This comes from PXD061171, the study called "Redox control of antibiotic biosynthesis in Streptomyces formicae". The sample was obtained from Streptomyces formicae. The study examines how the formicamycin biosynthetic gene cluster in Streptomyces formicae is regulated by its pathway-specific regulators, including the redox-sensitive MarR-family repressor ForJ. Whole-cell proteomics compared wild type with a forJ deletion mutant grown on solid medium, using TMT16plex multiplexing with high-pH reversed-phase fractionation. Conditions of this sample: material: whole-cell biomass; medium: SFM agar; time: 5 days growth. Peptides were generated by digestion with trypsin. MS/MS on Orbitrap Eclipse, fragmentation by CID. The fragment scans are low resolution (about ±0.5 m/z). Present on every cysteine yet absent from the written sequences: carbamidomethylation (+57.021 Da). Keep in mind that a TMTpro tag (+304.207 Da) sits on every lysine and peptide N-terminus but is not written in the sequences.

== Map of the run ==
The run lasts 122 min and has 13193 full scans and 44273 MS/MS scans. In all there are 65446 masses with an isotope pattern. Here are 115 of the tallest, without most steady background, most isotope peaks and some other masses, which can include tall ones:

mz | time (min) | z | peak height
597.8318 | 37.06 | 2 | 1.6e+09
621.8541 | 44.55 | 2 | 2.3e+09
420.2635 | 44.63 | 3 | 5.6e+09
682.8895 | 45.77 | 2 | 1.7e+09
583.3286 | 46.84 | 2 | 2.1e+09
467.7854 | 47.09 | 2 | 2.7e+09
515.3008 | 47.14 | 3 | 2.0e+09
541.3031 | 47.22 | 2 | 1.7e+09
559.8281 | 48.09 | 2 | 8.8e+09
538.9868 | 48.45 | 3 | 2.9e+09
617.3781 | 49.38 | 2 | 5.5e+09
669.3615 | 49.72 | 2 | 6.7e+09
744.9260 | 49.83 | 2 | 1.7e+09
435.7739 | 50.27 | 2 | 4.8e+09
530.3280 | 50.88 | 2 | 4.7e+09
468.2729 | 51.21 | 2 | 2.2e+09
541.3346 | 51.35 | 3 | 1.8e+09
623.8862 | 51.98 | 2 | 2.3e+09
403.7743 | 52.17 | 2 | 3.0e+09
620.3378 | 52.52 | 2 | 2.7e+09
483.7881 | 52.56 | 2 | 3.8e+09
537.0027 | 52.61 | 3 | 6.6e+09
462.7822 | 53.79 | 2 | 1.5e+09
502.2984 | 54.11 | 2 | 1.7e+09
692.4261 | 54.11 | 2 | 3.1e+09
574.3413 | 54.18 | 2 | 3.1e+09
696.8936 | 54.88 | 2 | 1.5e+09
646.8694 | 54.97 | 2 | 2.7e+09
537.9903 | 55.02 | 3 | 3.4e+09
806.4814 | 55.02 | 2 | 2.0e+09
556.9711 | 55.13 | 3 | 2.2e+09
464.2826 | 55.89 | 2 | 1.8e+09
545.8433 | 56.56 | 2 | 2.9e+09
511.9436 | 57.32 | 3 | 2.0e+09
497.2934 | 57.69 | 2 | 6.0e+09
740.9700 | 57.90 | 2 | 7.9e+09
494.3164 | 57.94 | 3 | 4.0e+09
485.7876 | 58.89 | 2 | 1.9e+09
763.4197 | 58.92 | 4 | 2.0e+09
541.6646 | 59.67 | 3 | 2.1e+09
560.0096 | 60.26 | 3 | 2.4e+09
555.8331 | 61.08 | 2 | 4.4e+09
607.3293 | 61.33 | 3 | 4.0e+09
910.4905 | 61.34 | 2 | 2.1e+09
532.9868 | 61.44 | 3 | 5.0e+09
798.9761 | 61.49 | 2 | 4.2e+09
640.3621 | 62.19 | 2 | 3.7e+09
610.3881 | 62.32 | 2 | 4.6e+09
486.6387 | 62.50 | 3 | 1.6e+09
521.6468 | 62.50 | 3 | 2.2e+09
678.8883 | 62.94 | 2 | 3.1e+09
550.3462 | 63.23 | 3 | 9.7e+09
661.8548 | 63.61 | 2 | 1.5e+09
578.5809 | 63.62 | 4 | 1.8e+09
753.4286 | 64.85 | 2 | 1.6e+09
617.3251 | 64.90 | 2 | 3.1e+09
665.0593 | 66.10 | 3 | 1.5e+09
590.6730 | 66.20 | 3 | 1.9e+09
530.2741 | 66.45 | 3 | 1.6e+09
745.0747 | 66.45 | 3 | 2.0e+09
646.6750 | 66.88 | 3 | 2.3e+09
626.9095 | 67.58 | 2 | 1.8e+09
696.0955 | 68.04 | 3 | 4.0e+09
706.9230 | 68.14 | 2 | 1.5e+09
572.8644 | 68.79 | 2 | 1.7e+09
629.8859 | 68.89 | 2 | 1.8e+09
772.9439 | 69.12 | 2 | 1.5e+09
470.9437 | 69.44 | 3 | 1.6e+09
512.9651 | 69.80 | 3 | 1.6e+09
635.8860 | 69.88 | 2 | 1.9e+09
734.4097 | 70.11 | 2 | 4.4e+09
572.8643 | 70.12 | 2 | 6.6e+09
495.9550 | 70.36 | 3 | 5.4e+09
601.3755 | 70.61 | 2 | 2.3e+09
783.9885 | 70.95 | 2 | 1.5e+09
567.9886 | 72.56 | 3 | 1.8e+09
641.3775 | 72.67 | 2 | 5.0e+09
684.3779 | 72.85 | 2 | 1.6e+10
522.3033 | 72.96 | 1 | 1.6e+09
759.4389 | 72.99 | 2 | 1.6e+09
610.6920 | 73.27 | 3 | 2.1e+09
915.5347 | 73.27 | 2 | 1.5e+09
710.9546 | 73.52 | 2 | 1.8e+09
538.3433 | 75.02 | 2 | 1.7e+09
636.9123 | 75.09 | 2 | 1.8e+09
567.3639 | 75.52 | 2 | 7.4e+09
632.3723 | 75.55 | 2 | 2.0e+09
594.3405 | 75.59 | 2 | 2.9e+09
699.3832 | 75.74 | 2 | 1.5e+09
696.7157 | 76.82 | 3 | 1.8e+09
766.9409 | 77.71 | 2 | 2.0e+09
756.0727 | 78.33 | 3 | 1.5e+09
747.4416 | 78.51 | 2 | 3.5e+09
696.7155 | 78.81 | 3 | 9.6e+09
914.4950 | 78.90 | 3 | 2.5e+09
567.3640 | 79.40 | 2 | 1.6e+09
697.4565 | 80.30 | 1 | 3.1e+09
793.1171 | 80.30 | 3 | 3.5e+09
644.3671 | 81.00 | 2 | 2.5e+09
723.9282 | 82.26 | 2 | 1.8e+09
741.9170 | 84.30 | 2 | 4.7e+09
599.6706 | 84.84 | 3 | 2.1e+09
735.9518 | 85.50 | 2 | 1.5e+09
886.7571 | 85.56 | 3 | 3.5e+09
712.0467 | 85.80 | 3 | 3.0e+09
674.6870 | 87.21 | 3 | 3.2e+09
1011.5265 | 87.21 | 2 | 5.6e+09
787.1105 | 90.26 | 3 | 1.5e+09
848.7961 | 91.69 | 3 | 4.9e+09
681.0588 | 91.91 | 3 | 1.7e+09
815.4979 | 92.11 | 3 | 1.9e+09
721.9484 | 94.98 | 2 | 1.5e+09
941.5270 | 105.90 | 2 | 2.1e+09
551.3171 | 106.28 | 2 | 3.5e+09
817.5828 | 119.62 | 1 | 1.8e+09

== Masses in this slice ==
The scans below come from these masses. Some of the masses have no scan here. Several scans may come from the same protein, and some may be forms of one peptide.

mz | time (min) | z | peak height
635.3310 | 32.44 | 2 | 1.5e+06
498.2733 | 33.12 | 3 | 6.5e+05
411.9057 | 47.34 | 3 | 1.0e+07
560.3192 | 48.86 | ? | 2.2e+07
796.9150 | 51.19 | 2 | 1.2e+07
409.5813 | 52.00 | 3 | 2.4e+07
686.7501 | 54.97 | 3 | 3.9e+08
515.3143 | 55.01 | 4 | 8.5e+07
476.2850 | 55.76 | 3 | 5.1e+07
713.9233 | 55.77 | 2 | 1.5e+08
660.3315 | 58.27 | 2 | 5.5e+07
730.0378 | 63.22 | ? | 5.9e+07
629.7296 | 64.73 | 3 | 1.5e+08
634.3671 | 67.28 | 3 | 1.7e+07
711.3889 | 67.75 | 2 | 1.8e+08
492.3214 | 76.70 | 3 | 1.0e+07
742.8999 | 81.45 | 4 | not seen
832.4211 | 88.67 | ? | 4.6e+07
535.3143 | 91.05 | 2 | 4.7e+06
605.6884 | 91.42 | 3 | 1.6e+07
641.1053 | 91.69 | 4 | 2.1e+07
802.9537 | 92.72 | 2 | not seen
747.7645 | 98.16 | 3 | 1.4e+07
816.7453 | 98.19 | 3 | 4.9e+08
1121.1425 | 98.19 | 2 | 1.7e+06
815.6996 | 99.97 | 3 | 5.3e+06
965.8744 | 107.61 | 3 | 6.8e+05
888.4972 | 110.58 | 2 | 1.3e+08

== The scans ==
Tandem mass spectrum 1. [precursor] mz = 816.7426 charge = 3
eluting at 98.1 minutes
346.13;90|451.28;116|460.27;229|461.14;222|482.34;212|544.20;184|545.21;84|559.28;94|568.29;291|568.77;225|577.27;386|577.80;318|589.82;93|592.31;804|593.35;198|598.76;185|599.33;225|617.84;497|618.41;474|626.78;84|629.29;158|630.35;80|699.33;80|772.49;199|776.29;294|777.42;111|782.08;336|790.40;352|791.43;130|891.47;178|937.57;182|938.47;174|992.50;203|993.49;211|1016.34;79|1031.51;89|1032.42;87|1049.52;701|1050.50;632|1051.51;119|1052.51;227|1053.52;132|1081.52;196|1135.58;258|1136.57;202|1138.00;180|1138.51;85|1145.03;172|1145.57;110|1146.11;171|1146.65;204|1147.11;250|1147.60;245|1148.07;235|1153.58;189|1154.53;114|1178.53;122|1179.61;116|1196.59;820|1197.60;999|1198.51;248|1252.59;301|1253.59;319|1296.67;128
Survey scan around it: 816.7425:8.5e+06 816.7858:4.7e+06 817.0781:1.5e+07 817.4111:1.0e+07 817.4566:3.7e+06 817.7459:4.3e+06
Matches:
- TGEPTFDTVFGTDFFGHLR (very high, 99%)
Identified fragments: y10 = 1196.59, b3 = 592.31, y9 = 1049.52, b9-H2O 2+ = 617.84, b8 2+ = 577.27, b5 = 790.40, b9 = 1252.59, y6 = 776.29, b8-H2O = 1135.58, b7 = 1052.51, y4 = 482.34, y17 2+ = 993.49, y8 = 992.50, b8-H2O M+1 = 1136.57, b5-H2O = 772.49, b3 M+1 = 593.35, b8 = 1153.58, y10 2+ = 598.76, b6 = 937.57, b18 2+ = 1138.00, y7 = 891.47, y5 = 629.29, b7 M+1 = 1053.52, b5 M+1 = 791.43, y10-H2O = 1178.53, b8 M+1 = 1154.53, y6 M+1 = 777.42, y9-H2O = 1031.51, b9 2+ = 626.78, y12 2+ = 699.33, y5 M+1 = 630.35

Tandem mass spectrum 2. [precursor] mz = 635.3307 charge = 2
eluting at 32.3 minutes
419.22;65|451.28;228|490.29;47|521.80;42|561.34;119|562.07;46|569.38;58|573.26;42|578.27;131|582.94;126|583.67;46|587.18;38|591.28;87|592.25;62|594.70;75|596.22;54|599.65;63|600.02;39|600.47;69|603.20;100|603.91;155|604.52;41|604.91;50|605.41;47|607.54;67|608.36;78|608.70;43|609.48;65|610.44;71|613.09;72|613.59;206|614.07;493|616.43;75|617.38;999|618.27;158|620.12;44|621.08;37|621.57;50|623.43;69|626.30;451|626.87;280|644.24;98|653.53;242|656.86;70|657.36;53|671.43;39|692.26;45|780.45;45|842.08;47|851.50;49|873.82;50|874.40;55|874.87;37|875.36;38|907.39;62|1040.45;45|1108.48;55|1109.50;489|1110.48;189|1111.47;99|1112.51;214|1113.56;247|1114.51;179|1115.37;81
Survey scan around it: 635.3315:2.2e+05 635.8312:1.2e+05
Matches:
- NAAMSQSTR (low, 55%)
- something else (low, 45%)
Identified fragments: prec-H2O 2+ = 626.30, y5 = 578.27, b3 = 561.34, b1 = 419.22, b6 = 907.39, y8 = 851.50, b2 = 490.29, y7 = 780.45

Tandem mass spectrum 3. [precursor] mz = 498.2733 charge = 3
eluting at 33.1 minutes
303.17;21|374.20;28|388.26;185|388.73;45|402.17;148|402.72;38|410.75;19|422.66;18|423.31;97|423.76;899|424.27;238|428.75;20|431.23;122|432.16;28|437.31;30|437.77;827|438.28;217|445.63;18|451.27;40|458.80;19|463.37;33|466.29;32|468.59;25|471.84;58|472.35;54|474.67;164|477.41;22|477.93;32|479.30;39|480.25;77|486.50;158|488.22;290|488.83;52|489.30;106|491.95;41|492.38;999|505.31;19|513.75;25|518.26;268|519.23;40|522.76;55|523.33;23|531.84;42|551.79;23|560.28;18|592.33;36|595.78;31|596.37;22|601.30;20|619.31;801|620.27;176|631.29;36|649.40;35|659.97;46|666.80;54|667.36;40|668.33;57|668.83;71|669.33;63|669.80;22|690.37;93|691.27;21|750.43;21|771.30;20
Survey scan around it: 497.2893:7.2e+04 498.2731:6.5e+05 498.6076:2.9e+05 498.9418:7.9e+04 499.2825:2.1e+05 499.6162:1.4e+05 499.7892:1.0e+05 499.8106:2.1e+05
Matches: no confident match

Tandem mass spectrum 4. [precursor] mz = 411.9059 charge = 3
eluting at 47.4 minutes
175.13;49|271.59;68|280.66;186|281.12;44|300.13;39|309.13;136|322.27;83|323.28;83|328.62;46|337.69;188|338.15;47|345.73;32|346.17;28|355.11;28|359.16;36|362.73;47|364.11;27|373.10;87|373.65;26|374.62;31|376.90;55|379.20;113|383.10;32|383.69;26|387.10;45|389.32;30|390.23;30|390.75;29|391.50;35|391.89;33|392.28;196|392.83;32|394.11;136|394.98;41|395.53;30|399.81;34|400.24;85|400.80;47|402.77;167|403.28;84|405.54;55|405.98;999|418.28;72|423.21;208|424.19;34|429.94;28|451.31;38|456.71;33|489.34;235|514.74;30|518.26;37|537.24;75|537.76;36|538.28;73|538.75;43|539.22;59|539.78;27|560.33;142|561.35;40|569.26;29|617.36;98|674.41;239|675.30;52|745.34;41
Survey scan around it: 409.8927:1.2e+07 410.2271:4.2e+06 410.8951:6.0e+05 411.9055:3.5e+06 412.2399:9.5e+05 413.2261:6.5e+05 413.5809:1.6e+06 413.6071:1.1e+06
Matches:
- LAAGGHTFR (very high, 99%)
Identified fragments: prec-H2O 3+ = 405.98, b5 or y6 = 674.41, b2 = 489.34, y3 = 423.21, y6 2+ or b5 2+ = 337.69, y4 2+ = 280.66, y4 or b3 = 560.33, y5 2+ or b4 2+ = 309.13, y5 or b4 = 617.36, y7 2+ = 373.10, y2 = 322.27, b1 = 418.28, y1 = 175.13, y7 = 745.34, y3 M+1 = 424.19

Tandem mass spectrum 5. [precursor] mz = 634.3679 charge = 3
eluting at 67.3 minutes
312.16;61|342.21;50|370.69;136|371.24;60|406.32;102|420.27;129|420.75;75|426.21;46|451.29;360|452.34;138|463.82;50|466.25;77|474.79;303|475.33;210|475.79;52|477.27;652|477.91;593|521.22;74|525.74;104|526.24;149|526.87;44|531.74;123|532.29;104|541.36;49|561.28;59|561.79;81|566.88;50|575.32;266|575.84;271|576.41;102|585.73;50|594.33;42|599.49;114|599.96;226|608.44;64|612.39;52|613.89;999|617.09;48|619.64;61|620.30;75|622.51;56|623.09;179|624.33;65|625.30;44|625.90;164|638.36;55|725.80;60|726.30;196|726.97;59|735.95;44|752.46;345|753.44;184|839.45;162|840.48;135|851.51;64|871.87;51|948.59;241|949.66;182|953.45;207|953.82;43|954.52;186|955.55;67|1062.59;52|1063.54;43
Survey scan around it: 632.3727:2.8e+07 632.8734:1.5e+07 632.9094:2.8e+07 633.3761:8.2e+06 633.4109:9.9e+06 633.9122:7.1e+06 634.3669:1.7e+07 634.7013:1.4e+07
Matches:
- VHAAGVNPVDWK (very high, 99%)
Identified fragments: b7 2+ = 477.27, y1 = 451.29, y3 = 752.46, y5 2+ = 474.79, b9 2+ = 575.84, y5 = 948.59, b7 = 953.45, b11 2+ = 726.30, y3 M+1 = 753.44, y5 M+1 = 949.66, b6 = 839.45, b8 2+ = 526.24, y1 M+1 = 452.34, b5 2+ = 370.69, b6 2+ = 420.27, y6 2+ = 531.74, y2-NH3 = 620.30, y4 = 851.51, y6 = 1062.59, b3 = 612.39, b4 2+ = 342.21, b2 = 541.36, y6 M+1 = 1063.54, b3-H2O = 594.33

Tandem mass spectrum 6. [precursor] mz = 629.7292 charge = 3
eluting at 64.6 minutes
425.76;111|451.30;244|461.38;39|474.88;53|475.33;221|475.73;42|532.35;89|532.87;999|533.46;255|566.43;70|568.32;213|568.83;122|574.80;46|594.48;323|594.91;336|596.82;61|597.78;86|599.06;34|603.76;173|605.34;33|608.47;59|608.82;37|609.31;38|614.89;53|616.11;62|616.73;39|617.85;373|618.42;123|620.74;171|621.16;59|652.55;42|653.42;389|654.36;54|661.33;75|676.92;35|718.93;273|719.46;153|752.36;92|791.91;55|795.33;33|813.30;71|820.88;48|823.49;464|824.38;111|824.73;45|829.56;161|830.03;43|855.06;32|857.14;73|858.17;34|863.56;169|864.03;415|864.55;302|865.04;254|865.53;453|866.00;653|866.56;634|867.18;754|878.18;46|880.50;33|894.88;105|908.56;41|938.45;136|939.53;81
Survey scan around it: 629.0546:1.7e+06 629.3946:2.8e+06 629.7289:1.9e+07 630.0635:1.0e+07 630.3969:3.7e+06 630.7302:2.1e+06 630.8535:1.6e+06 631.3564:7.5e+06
Matches:
- KLVDAVSDK (very high, 99%)
Identified fragments: b4 2+ = 532.87, y5 = 823.49, y3 = 653.42, b6 2+ = 617.85, b8 2+ = 718.93, y1 = 451.30, b3 2+ = 475.33, b5 2+ = 568.32, y6 = 938.45, b2 2+ = 425.76, y5 M+1 = 824.38, y4 = 752.36, y6 M+1 = 939.53, y2 = 566.43, y3 M+1 = 654.36

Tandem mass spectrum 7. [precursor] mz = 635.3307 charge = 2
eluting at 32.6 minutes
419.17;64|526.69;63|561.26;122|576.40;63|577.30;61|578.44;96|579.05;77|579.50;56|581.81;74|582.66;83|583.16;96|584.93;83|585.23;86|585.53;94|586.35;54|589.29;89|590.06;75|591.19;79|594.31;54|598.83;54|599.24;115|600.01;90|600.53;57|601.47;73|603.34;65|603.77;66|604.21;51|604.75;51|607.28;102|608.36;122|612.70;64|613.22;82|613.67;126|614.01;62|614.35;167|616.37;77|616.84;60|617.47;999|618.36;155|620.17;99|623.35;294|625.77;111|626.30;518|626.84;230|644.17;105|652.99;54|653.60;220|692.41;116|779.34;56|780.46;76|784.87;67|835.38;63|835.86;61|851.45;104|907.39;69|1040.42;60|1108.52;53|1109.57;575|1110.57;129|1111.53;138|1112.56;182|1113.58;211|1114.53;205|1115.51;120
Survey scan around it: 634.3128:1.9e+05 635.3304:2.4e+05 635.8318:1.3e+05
Matches:
- NAAMSQSTR (moderate, 75%)
- something else (very low, 25%)
Identified fragments: prec-H2O 2+ = 626.30, b3 = 561.26, b4 = 692.41, y8 = 851.45, y5 = 578.44, y7 = 780.46, b6 = 907.39, b1 = 419.17, b5 = 779.34

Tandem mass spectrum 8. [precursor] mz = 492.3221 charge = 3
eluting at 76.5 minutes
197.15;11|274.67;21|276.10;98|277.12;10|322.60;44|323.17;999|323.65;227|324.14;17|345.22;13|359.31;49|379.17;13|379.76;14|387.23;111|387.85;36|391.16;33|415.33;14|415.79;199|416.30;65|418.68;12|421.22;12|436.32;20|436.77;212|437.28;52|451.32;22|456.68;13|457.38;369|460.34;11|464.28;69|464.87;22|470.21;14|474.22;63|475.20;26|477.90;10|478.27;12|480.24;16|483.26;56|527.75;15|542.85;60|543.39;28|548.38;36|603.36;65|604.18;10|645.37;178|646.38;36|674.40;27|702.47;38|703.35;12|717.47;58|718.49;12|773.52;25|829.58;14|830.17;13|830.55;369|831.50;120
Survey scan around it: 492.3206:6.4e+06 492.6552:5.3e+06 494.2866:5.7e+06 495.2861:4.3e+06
Matches:
- VELAIPPK (very high, 99%)
Identified fragments: y3 2+ = 323.17, b5 = 830.55, y3 = 645.37, b5 M+1 = 831.50, b6 2+ = 464.28, b4 = 717.47, b4 2+ = 359.31, y2 = 548.38, y1 = 451.32, y2 2+ = 274.67, y5 = 829.58, b4 M+1 = 718.49

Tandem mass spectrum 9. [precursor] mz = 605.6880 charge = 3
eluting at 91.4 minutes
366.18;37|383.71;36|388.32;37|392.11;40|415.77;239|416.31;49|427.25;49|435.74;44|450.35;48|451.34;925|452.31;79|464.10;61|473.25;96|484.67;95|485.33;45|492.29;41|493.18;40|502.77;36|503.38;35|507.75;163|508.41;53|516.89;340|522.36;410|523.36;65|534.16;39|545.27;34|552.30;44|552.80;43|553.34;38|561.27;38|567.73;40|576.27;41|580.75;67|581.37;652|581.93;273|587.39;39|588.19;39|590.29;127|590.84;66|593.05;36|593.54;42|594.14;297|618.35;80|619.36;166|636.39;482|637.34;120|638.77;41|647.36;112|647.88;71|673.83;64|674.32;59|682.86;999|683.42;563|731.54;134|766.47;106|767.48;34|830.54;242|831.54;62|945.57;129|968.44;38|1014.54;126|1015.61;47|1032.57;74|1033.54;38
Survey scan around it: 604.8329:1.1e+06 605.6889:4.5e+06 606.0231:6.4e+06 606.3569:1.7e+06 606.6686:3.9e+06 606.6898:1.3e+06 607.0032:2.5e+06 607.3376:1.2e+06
Matches:
- VVDLVDSFNAK (very high, 99%)
Identified fragments: b10 2+ = 682.86, y1 = 451.34, b8-H2O 2+ = 581.37, y3 = 636.39, y2 = 522.36, b7 2+ = 516.89, b5 = 830.54, b5 2+ = 415.77, y3-NH3 = 619.36, b7-H2O 2+ = 507.75, b4 = 731.54, b6 = 945.57, b8 2+ or a3 = 590.29, b7-H2O = 1014.54, y3 M+1 = 637.34, b9 2+ = 647.36, y4-NH3 = 766.47, b6 2+ = 473.25, b3 = 618.35, y1 M+1 = 452.31, b7 = 1032.57, y2 M+1 = 523.36, b5 M+1 = 831.54, b7-H2O M+1 = 1015.61, b2-H2O = 485.33, y5 2+ = 435.74, b7 M+1 = 1033.54, b2 = 503.38, y4-NH3 M+1 = 767.48

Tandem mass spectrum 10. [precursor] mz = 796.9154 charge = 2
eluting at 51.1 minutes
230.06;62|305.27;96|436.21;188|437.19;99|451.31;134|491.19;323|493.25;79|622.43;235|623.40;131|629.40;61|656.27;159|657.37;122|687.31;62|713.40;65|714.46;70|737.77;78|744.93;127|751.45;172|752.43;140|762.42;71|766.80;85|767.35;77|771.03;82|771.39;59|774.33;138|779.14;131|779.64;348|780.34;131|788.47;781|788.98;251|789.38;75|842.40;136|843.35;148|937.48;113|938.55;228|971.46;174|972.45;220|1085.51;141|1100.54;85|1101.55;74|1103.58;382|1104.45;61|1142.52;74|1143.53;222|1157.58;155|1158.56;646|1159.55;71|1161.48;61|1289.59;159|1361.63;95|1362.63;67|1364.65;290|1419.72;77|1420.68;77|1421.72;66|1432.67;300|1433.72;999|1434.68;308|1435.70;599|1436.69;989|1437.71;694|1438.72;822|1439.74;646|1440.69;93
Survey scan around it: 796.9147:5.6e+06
Matches:
- MGYGEEGNK (high, 90%)
Identified fragments: y3 = 622.43, b1 = 436.21, b6 = 971.46, y4 = 751.45, b3 = 656.27, y8 = 1157.58, b5 = 842.40, y1 = 451.31, y6 = 937.48, y7 = 1100.54, b2 = 493.25, b8 = 1142.52, y7 M+1 = 1101.55, b4 = 713.40

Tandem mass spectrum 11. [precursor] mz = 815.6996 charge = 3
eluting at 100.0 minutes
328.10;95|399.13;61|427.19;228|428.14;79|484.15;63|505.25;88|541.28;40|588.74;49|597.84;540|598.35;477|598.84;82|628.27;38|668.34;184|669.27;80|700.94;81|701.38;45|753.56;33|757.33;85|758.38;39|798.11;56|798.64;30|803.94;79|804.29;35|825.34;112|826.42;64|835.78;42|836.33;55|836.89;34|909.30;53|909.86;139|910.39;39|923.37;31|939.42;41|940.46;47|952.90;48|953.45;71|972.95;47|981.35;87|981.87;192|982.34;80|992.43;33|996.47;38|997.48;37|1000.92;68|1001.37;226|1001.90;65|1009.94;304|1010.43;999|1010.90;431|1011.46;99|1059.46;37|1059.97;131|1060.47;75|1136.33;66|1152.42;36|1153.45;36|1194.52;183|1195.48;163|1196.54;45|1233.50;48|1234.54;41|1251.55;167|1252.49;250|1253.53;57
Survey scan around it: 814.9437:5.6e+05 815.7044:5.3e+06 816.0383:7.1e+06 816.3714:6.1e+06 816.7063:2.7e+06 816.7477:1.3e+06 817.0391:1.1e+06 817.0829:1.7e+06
Matches: unknown

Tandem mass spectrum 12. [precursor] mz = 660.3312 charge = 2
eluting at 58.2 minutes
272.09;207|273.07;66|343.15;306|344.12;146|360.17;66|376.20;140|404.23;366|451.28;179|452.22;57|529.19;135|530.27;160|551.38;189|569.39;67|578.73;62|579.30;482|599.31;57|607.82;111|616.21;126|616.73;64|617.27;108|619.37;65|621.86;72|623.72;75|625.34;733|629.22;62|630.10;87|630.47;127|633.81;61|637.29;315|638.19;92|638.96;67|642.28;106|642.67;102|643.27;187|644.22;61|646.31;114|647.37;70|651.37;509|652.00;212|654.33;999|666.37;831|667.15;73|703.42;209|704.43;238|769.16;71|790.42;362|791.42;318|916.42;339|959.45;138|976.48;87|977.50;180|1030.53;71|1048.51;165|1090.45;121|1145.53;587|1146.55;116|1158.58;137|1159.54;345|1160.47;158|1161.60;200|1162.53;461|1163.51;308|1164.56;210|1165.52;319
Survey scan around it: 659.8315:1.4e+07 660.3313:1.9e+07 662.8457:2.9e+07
Matches:
- VFDNSYDR (very high, 99%)
Identified fragments: y5 = 654.33, b3 = 666.37, b7 = 1145.53, prec-H2O 2+ = 651.37, b1 = 404.23, y7 = 916.42, y5-NH3 = 637.29, y2-H2O = 272.09, b2 = 551.38, a1 or y6-H2O 2+ = 376.20, b7 M+1 = 1146.55, y5-NH3 M+1 = 638.19, b6 = 1030.53

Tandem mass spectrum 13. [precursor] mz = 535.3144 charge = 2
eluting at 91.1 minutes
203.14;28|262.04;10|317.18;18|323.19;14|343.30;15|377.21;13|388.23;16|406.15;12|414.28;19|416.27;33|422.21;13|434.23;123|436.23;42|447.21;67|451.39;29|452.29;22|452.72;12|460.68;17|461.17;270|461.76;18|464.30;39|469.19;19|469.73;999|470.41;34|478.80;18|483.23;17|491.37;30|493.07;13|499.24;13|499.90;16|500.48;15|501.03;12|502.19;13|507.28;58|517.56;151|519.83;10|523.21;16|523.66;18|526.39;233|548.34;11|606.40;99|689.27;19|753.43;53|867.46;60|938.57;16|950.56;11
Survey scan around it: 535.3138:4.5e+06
Matches:
- STLFNAL (very high, 98%)
Identified fragments: prec-H2O 2+ = 526.39, b3 = 606.40, y4-NH3 = 447.21, b5 = 867.46, b4 = 753.43, y4 = 464.30, y2 = 203.14

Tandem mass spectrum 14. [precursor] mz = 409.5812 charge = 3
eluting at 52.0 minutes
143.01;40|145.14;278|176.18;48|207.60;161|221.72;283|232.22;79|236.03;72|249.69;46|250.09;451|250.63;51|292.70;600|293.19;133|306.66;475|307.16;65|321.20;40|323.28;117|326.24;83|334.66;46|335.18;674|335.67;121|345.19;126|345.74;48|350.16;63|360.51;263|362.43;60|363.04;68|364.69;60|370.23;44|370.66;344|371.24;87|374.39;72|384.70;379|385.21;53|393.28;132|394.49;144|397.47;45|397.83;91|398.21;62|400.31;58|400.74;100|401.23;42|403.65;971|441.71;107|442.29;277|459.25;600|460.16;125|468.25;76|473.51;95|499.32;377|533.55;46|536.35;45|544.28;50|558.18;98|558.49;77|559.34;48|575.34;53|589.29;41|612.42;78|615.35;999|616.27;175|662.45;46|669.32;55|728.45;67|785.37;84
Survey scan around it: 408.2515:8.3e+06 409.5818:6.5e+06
Matches:
- HGLGVNLGR (very high, 99%)
Identified fragments: y6 = 615.35, prec-H2O 3+ = 403.65, b4 2+ = 335.18, y4 = 459.25, b3 2+ = 306.66, b2 2+ = 250.09, b5 2+ = 384.70, b2 = 499.32, b1 2+ or y4-NH3 2+ = 221.72, b1 = 442.29, y6 M+1 = 616.27, y8 2+ = 393.28, y3 = 345.19, y4 M+1 = 460.16, b6 2+ = 441.71, y5 = 558.18, y8 = 785.37, b4-H2O 2+ = 326.24, y2 = 232.22, b3 = 612.42, y7 = 728.45, y7 2+ = 364.69, b4 = 669.32

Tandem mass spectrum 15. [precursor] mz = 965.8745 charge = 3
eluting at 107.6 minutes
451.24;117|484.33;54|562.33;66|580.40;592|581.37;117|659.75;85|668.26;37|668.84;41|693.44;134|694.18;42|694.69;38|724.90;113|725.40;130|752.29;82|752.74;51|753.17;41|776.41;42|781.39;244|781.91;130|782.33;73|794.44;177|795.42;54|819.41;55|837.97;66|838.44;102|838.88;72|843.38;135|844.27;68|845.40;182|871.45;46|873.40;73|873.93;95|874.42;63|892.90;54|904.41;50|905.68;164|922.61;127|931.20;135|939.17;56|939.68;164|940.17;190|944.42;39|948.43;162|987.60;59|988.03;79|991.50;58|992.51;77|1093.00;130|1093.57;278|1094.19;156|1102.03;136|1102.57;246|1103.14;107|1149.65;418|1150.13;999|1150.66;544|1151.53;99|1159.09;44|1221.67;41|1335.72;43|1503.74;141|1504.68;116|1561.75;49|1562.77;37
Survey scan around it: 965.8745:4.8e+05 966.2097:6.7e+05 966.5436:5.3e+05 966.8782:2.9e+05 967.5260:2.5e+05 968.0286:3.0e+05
Matches:
- DDIETINTELILADLQTIEK (very high, 99%)
Identified fragments: y2 = 580.40, y7 = 1150.66, b18-H2O 2+ = 1149.65, b17 2+ = 1102.57, y12 2+ = 845.40, y4 = 794.44, b14 2+ = 931.20, y3 = 693.44, b17-H2O 2+ = 1093.00, b11 2+ = 781.91, y5 = 922.61, y1 = 451.24, y2 M+1 = 581.37, b10 2+ or y10 2+ = 724.90, b12 2+ = 838.44, y7 M+1 = 1151.53, b13 2+ = 873.93, y2-H2O = 562.33, b15 2+ = 987.60, b6 = 991.50, y4 M+1 = 795.42, b11 = 1561.75, b9 = 1335.72, y4-H2O = 776.41, y8 = 1221.67, b11 M+1 = 1562.77

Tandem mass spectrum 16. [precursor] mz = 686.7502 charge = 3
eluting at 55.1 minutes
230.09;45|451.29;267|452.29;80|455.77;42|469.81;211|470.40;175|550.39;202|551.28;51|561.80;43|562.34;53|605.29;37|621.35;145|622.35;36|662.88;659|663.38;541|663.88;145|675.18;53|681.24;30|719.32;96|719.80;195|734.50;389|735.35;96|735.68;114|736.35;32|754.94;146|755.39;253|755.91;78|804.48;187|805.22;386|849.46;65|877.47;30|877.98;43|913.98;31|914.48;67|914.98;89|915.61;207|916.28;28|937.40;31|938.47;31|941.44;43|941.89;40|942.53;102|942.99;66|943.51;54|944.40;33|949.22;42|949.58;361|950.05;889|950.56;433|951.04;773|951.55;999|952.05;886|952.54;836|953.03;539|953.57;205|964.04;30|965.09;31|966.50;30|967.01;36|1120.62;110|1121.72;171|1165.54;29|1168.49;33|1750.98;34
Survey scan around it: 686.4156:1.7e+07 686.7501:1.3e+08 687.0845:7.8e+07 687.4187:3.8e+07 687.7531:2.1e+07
Matches:
- GSGKPSSDLAVK (very high, 99%)
Identified fragments: b8 2+ = 662.88, y4 = 734.50, y1 = 451.29, b10 2+ = 755.39, b4 2+ = 469.81, y2 = 550.39, b9 2+ = 719.80, b11 2+ = 804.48, y3 = 621.35, y8 = 1120.62, y4 M+1 = 735.35, y1 M+1 = 452.29, y5 = 849.46, y2 M+1 = 551.28, b6 2+ = 561.80, b7 2+ = 605.29, y3 M+1 = 622.35, b4 = 938.47

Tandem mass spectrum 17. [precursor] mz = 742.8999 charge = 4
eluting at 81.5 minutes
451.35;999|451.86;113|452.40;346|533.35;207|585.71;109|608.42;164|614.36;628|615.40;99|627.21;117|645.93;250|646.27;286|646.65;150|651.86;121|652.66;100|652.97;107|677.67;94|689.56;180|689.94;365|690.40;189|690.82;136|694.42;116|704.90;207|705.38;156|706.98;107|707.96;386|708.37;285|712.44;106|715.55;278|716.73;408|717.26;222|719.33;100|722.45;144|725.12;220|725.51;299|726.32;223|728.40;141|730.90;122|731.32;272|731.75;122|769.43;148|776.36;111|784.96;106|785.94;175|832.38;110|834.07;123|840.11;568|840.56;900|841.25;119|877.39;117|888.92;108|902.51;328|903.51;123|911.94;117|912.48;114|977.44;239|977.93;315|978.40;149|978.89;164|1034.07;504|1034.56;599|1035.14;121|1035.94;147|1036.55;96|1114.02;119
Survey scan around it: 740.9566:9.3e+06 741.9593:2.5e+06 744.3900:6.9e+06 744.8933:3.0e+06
Matches:
- EGDGDVVKETDSLLCQYK (very high, 99%)
Identified fragments: y1 = 451.35, y2 = 614.36, b14 2+ = 1034.07, y9 2+ = 716.73, y4 = 902.51, b13 2+ = 977.93, b8 2+ = 704.90, y4 M+1 = 903.51, b15 2+ = 1114.02, b6 or b11 2+ = 877.39, y2 M+1 = 615.40

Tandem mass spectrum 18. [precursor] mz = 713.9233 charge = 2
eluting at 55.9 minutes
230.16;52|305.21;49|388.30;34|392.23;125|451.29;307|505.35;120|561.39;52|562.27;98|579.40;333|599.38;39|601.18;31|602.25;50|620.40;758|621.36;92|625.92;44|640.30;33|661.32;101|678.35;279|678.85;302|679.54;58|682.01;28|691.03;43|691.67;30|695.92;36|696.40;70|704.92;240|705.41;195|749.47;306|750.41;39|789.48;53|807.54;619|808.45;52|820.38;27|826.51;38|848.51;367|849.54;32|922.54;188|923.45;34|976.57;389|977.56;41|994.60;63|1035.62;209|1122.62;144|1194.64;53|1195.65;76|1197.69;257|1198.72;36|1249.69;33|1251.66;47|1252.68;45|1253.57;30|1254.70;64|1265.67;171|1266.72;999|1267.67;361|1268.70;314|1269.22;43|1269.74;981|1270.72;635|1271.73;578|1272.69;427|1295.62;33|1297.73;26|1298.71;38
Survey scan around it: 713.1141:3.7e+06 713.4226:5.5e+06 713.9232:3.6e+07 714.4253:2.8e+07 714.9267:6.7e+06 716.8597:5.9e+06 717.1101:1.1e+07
Matches:
- SLDEVQK (very high, 99%)
Identified fragments: b3 = 620.40, y4 = 807.54, b6 = 976.57, b5 = 848.51, y2 = 579.40, y1 = 451.29, b4 = 749.47, y3 = 678.35, prec-H2O 2+ = 704.92, y6 = 1035.62, y5 = 922.54, b1 = 392.23, b2 = 505.35, b3 M+1 = 621.36, y4-H2O = 789.48, y2-H2O = 561.39, y4 M+1 = 808.45, b6 M+1 = 977.56, b4 M+1 = 750.41, y5 M+1 = 923.45, b5 M+1 = 849.54

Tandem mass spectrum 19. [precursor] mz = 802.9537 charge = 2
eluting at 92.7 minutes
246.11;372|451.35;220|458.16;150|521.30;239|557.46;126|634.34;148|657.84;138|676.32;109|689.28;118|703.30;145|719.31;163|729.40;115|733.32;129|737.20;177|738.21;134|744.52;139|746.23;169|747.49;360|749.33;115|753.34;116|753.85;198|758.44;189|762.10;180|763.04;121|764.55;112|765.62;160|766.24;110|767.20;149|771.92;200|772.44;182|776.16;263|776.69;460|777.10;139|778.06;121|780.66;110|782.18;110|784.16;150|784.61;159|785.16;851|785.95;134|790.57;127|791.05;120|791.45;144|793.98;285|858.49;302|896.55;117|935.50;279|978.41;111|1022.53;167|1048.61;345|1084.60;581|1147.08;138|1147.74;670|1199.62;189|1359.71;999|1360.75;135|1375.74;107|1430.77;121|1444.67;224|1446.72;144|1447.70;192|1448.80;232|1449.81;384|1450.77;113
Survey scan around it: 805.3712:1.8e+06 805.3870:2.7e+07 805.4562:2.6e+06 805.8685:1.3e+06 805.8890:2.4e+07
Matches:
- TDLIGMIVPDAR (very high, 99%)
Identified fragments: b10 = 1359.71, b8 = 1147.74, y10 = 1084.60, y2 = 246.11, b4 = 747.49, b7 = 1048.61, y8 = 858.49, prec-H2O 2+ = 793.98, b6 = 935.50, b2 = 521.30, y11 = 1199.62, y4 = 458.16, b3 = 634.34, b10 M+1 = 1360.75, b11 = 1430.77, b4-H2O = 729.40

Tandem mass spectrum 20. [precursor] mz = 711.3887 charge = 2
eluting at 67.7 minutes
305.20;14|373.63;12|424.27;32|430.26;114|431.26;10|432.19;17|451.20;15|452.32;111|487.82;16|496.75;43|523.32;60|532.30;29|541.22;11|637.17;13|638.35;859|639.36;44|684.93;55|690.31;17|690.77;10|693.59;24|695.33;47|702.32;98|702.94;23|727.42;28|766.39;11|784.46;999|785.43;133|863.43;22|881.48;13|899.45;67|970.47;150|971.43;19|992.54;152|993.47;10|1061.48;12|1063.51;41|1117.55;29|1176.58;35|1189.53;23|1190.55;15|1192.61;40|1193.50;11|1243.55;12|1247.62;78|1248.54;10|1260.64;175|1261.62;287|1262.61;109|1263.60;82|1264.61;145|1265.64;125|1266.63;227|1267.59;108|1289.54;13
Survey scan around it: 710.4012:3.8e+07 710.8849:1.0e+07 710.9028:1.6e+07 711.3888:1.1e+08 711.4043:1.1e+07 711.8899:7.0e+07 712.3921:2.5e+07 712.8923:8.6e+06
Matches:
- FADGPAEALAR (very high, 99%)
Identified fragments: y8 = 784.46, b3 = 638.35, b7 = 992.54, y10 = 970.47, y8 M+1 = 785.43, y4 = 430.26, b1 = 452.32, prec-H2O 2+ = 702.32, b10 = 1247.62, y9 = 899.45, b2 = 523.32, b4 = 695.33, b3 M+1 = 639.36, b8 = 1063.51, b9 = 1176.58, a1 = 424.27, y7 = 727.42, b6 = 863.43, y10 M+1 = 971.43, y9-H2O = 881.48, b10 M+1 = 1248.54, b7 M+1 = 993.47, y4 M+1 = 431.26

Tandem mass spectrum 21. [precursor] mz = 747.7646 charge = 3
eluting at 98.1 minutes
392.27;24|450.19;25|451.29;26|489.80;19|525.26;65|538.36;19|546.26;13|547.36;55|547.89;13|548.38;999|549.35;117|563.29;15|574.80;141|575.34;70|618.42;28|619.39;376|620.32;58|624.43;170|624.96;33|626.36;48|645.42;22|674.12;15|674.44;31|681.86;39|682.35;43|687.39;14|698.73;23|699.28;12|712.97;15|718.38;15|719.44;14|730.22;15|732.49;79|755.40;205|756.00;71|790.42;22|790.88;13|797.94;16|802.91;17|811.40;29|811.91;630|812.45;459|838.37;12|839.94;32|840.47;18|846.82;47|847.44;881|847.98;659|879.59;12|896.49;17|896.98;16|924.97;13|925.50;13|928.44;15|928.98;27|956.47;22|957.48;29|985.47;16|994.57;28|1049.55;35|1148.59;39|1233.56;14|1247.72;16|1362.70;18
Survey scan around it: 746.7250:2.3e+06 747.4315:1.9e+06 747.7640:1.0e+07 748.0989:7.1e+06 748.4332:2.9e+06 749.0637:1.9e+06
Matches:
- SPGVFEGAVVDFIAPK (very high, 99%)
Identified fragments: y2 = 548.38, b14 2+ = 847.44, b13 2+ = 811.91, y3 = 619.39, b12 2+ = 755.40, b10 2+ = 624.43, b9 2+ = 574.80, y2 M+1 = 549.35, y4 = 732.49, b8 2+ = 525.26, y3 M+1 = 620.32, y7 2+ = 547.36, b11 2+ = 681.86, b9 = 1148.59, b8 = 1049.55, y6 = 994.57, y1 = 451.29, b1 = 392.27, b4 = 645.42, b11 = 1362.70, b10 = 1247.72

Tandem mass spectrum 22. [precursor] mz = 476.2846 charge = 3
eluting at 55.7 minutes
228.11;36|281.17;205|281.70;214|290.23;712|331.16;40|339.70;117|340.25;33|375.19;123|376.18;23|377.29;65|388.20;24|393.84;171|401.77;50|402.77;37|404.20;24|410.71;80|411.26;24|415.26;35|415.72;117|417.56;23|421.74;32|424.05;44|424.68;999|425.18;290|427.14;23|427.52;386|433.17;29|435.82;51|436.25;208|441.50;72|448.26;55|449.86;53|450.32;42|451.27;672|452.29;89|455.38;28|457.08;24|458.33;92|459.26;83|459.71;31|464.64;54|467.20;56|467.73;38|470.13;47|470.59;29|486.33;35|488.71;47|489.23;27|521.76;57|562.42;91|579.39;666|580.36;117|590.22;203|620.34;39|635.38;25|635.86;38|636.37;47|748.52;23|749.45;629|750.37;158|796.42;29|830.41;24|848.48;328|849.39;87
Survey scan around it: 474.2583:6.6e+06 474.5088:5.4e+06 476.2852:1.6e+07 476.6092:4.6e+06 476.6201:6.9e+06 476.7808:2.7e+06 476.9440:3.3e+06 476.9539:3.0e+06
The same neutral mass as scan 18, in a different charge state and at about the same time. The peaks in common include that scan's b3, b4, b5, y1 and y2.
Matches:
- SLDEVQK (high, 90%)
Identified fragments: b5 2+ = 424.68, y2 2+ = 290.23, y1 = 451.27, y2 = 579.39, b4 = 749.45, b5 = 848.48, b4 M+1 = 750.37, b4 2+ = 375.19, b5-H2O 2+ = 415.72, y3 2+ = 339.70, y2 M+1 = 580.36, y2-NH3 = 562.42, y1 M+1 = 452.29, b5 M+1 = 849.39, b3 = 620.34

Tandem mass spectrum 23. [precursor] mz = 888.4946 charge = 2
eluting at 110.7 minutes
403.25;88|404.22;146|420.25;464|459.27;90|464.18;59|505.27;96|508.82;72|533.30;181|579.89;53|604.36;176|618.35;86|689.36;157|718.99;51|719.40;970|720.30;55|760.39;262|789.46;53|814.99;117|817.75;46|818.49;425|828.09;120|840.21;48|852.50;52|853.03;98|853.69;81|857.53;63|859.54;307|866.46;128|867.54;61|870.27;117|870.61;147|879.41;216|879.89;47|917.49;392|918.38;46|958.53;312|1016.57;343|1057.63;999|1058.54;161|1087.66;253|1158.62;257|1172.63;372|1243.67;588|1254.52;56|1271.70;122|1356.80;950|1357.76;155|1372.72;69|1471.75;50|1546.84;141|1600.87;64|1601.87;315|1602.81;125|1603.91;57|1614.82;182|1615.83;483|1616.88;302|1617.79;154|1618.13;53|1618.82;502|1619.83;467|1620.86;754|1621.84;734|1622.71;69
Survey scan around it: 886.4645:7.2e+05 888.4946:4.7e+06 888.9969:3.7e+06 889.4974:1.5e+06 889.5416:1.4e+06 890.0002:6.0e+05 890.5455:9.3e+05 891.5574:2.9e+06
Matches:
- DIADVVVAALTGGDR (very high, 99%)
Identified fragments: y11 = 1057.63, b4 = 719.40, y14 = 1356.80, y13 = 1243.67, b1 = 420.25, b5 = 818.49, b6 = 917.49, y12 = 1172.63, b7 = 1016.57, b14 = 1601.87, y10 = 958.53, y9 = 859.54, y8 = 760.39, b9 = 1158.62, b8 = 1087.66, prec-H2O 2+ = 879.41, b2 = 533.30, b3 = 604.36, y11 M+1 = 1058.54, y7 = 689.36, y14 M+1 = 1357.76, y4 = 404.22, b14 M+1 = 1602.81, b10 = 1271.70, y5 = 505.27, y6 = 618.35, b11 = 1372.72, b4 M+1 = 720.30, b6 M+1 = 918.38

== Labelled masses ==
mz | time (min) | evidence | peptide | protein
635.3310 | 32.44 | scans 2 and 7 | NAAMSQSTR (uncertain) | O-methyltransferase, family 2 (A0A291QJB7), if the peptide is right
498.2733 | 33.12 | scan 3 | no label | -
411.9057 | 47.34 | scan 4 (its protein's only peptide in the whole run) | LAAGGHTFR | Putative cellulose-binding protein (A0A291Q569) (rests on one peptide)
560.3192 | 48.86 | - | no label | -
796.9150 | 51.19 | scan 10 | MGYGEEGNK | peptidylprolyl isomerase (A0A291Q428)
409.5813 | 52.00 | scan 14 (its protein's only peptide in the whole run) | HGLGVNLGR | Serine/threonine protein kinase (A0ABY3WPQ0) (rests on one peptide)
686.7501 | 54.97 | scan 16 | GSGKPSSDLAVK | peptidylprolyl isomerase (A0A291Q428)
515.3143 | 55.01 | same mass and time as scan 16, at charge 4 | GSGKPSSDLAVK | peptidylprolyl isomerase (A0A291Q428)
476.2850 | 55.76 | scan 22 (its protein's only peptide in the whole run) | SLDEVQK | tRNA-dependent lipid II--amino acid ligase (A0A291QC39) (rests on one peptide)
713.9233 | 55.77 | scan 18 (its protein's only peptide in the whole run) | SLDEVQK | tRNA-dependent lipid II--amino acid ligase (A0A291QC39) (rests on one peptide)
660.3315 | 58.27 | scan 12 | VFDNSYDR | peptidylprolyl isomerase (A0A291Q428)
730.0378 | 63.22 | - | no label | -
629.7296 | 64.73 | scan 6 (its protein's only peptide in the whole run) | KLVDAVSDK | DUF5304 domain-containing protein (A0A291Q5Q9) (rests on one peptide)
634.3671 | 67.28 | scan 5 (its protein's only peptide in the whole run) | VHAAGVNPVDWK | Bifunctional protein: zinc-containing alcohol dehydrogenase, quinone oxidoreductase (NADPH:quinone reductase), Similar to arginate lyase (A0A291QGQ3) (rests on one peptide)
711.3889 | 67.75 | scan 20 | FADGPAEALAR | argH
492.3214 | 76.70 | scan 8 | VELAIPPK | peptidylprolyl isomerase (A0A291Q428)
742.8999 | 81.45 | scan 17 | EGDGDVVKETDSLLCQYK | peptidylprolyl isomerase (A0A291Q428)
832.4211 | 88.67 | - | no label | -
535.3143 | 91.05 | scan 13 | STLFNAL | ychF
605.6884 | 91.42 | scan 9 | VVDLVDSFNAK | peptidylprolyl isomerase (A0A291Q428)
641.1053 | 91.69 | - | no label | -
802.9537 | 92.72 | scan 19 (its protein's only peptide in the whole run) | TDLIGMIVPDAR | LacI family DNA-binding transcriptional regulator (A0ABY3WV41) (rests on one peptide)
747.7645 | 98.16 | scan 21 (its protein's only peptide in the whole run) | SPGVFEGAVVDFIAPK | lspA (rests on one peptide)
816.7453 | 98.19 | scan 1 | TGEPTFDTVFGTDFFGHLR | O-methyltransferase, family 2 (A0A291QJB7)
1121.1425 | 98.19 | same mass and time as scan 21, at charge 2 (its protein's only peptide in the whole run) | SPGVFEGAVVDFIAPK | lspA (rests on one peptide)
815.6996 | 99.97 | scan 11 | no label | -
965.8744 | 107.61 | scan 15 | DDIETINTELILADLQTIEK | ychF
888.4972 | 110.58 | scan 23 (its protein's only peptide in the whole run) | DIADVVVAALTGGDR | NAD(P)-binding domain-containing protein (A0A291QHT2) (rests on one peptide)

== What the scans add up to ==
- Scans 8, 9, 10, 12, 16 and 17: 6 peptides of peptidylprolyl isomerase (KY5_1441c, A0A291Q428). These scans cover residues 71-82, 112-119, 149-165, 178-188 and 235-252 of its 331 residues.
- Scans 13 and 15: 2 peptides of Ribosome-binding ATPase YchF (ychF, A0ABY3WKI1). These scans cover residues 16-22 and 123-142 of its 362 residues.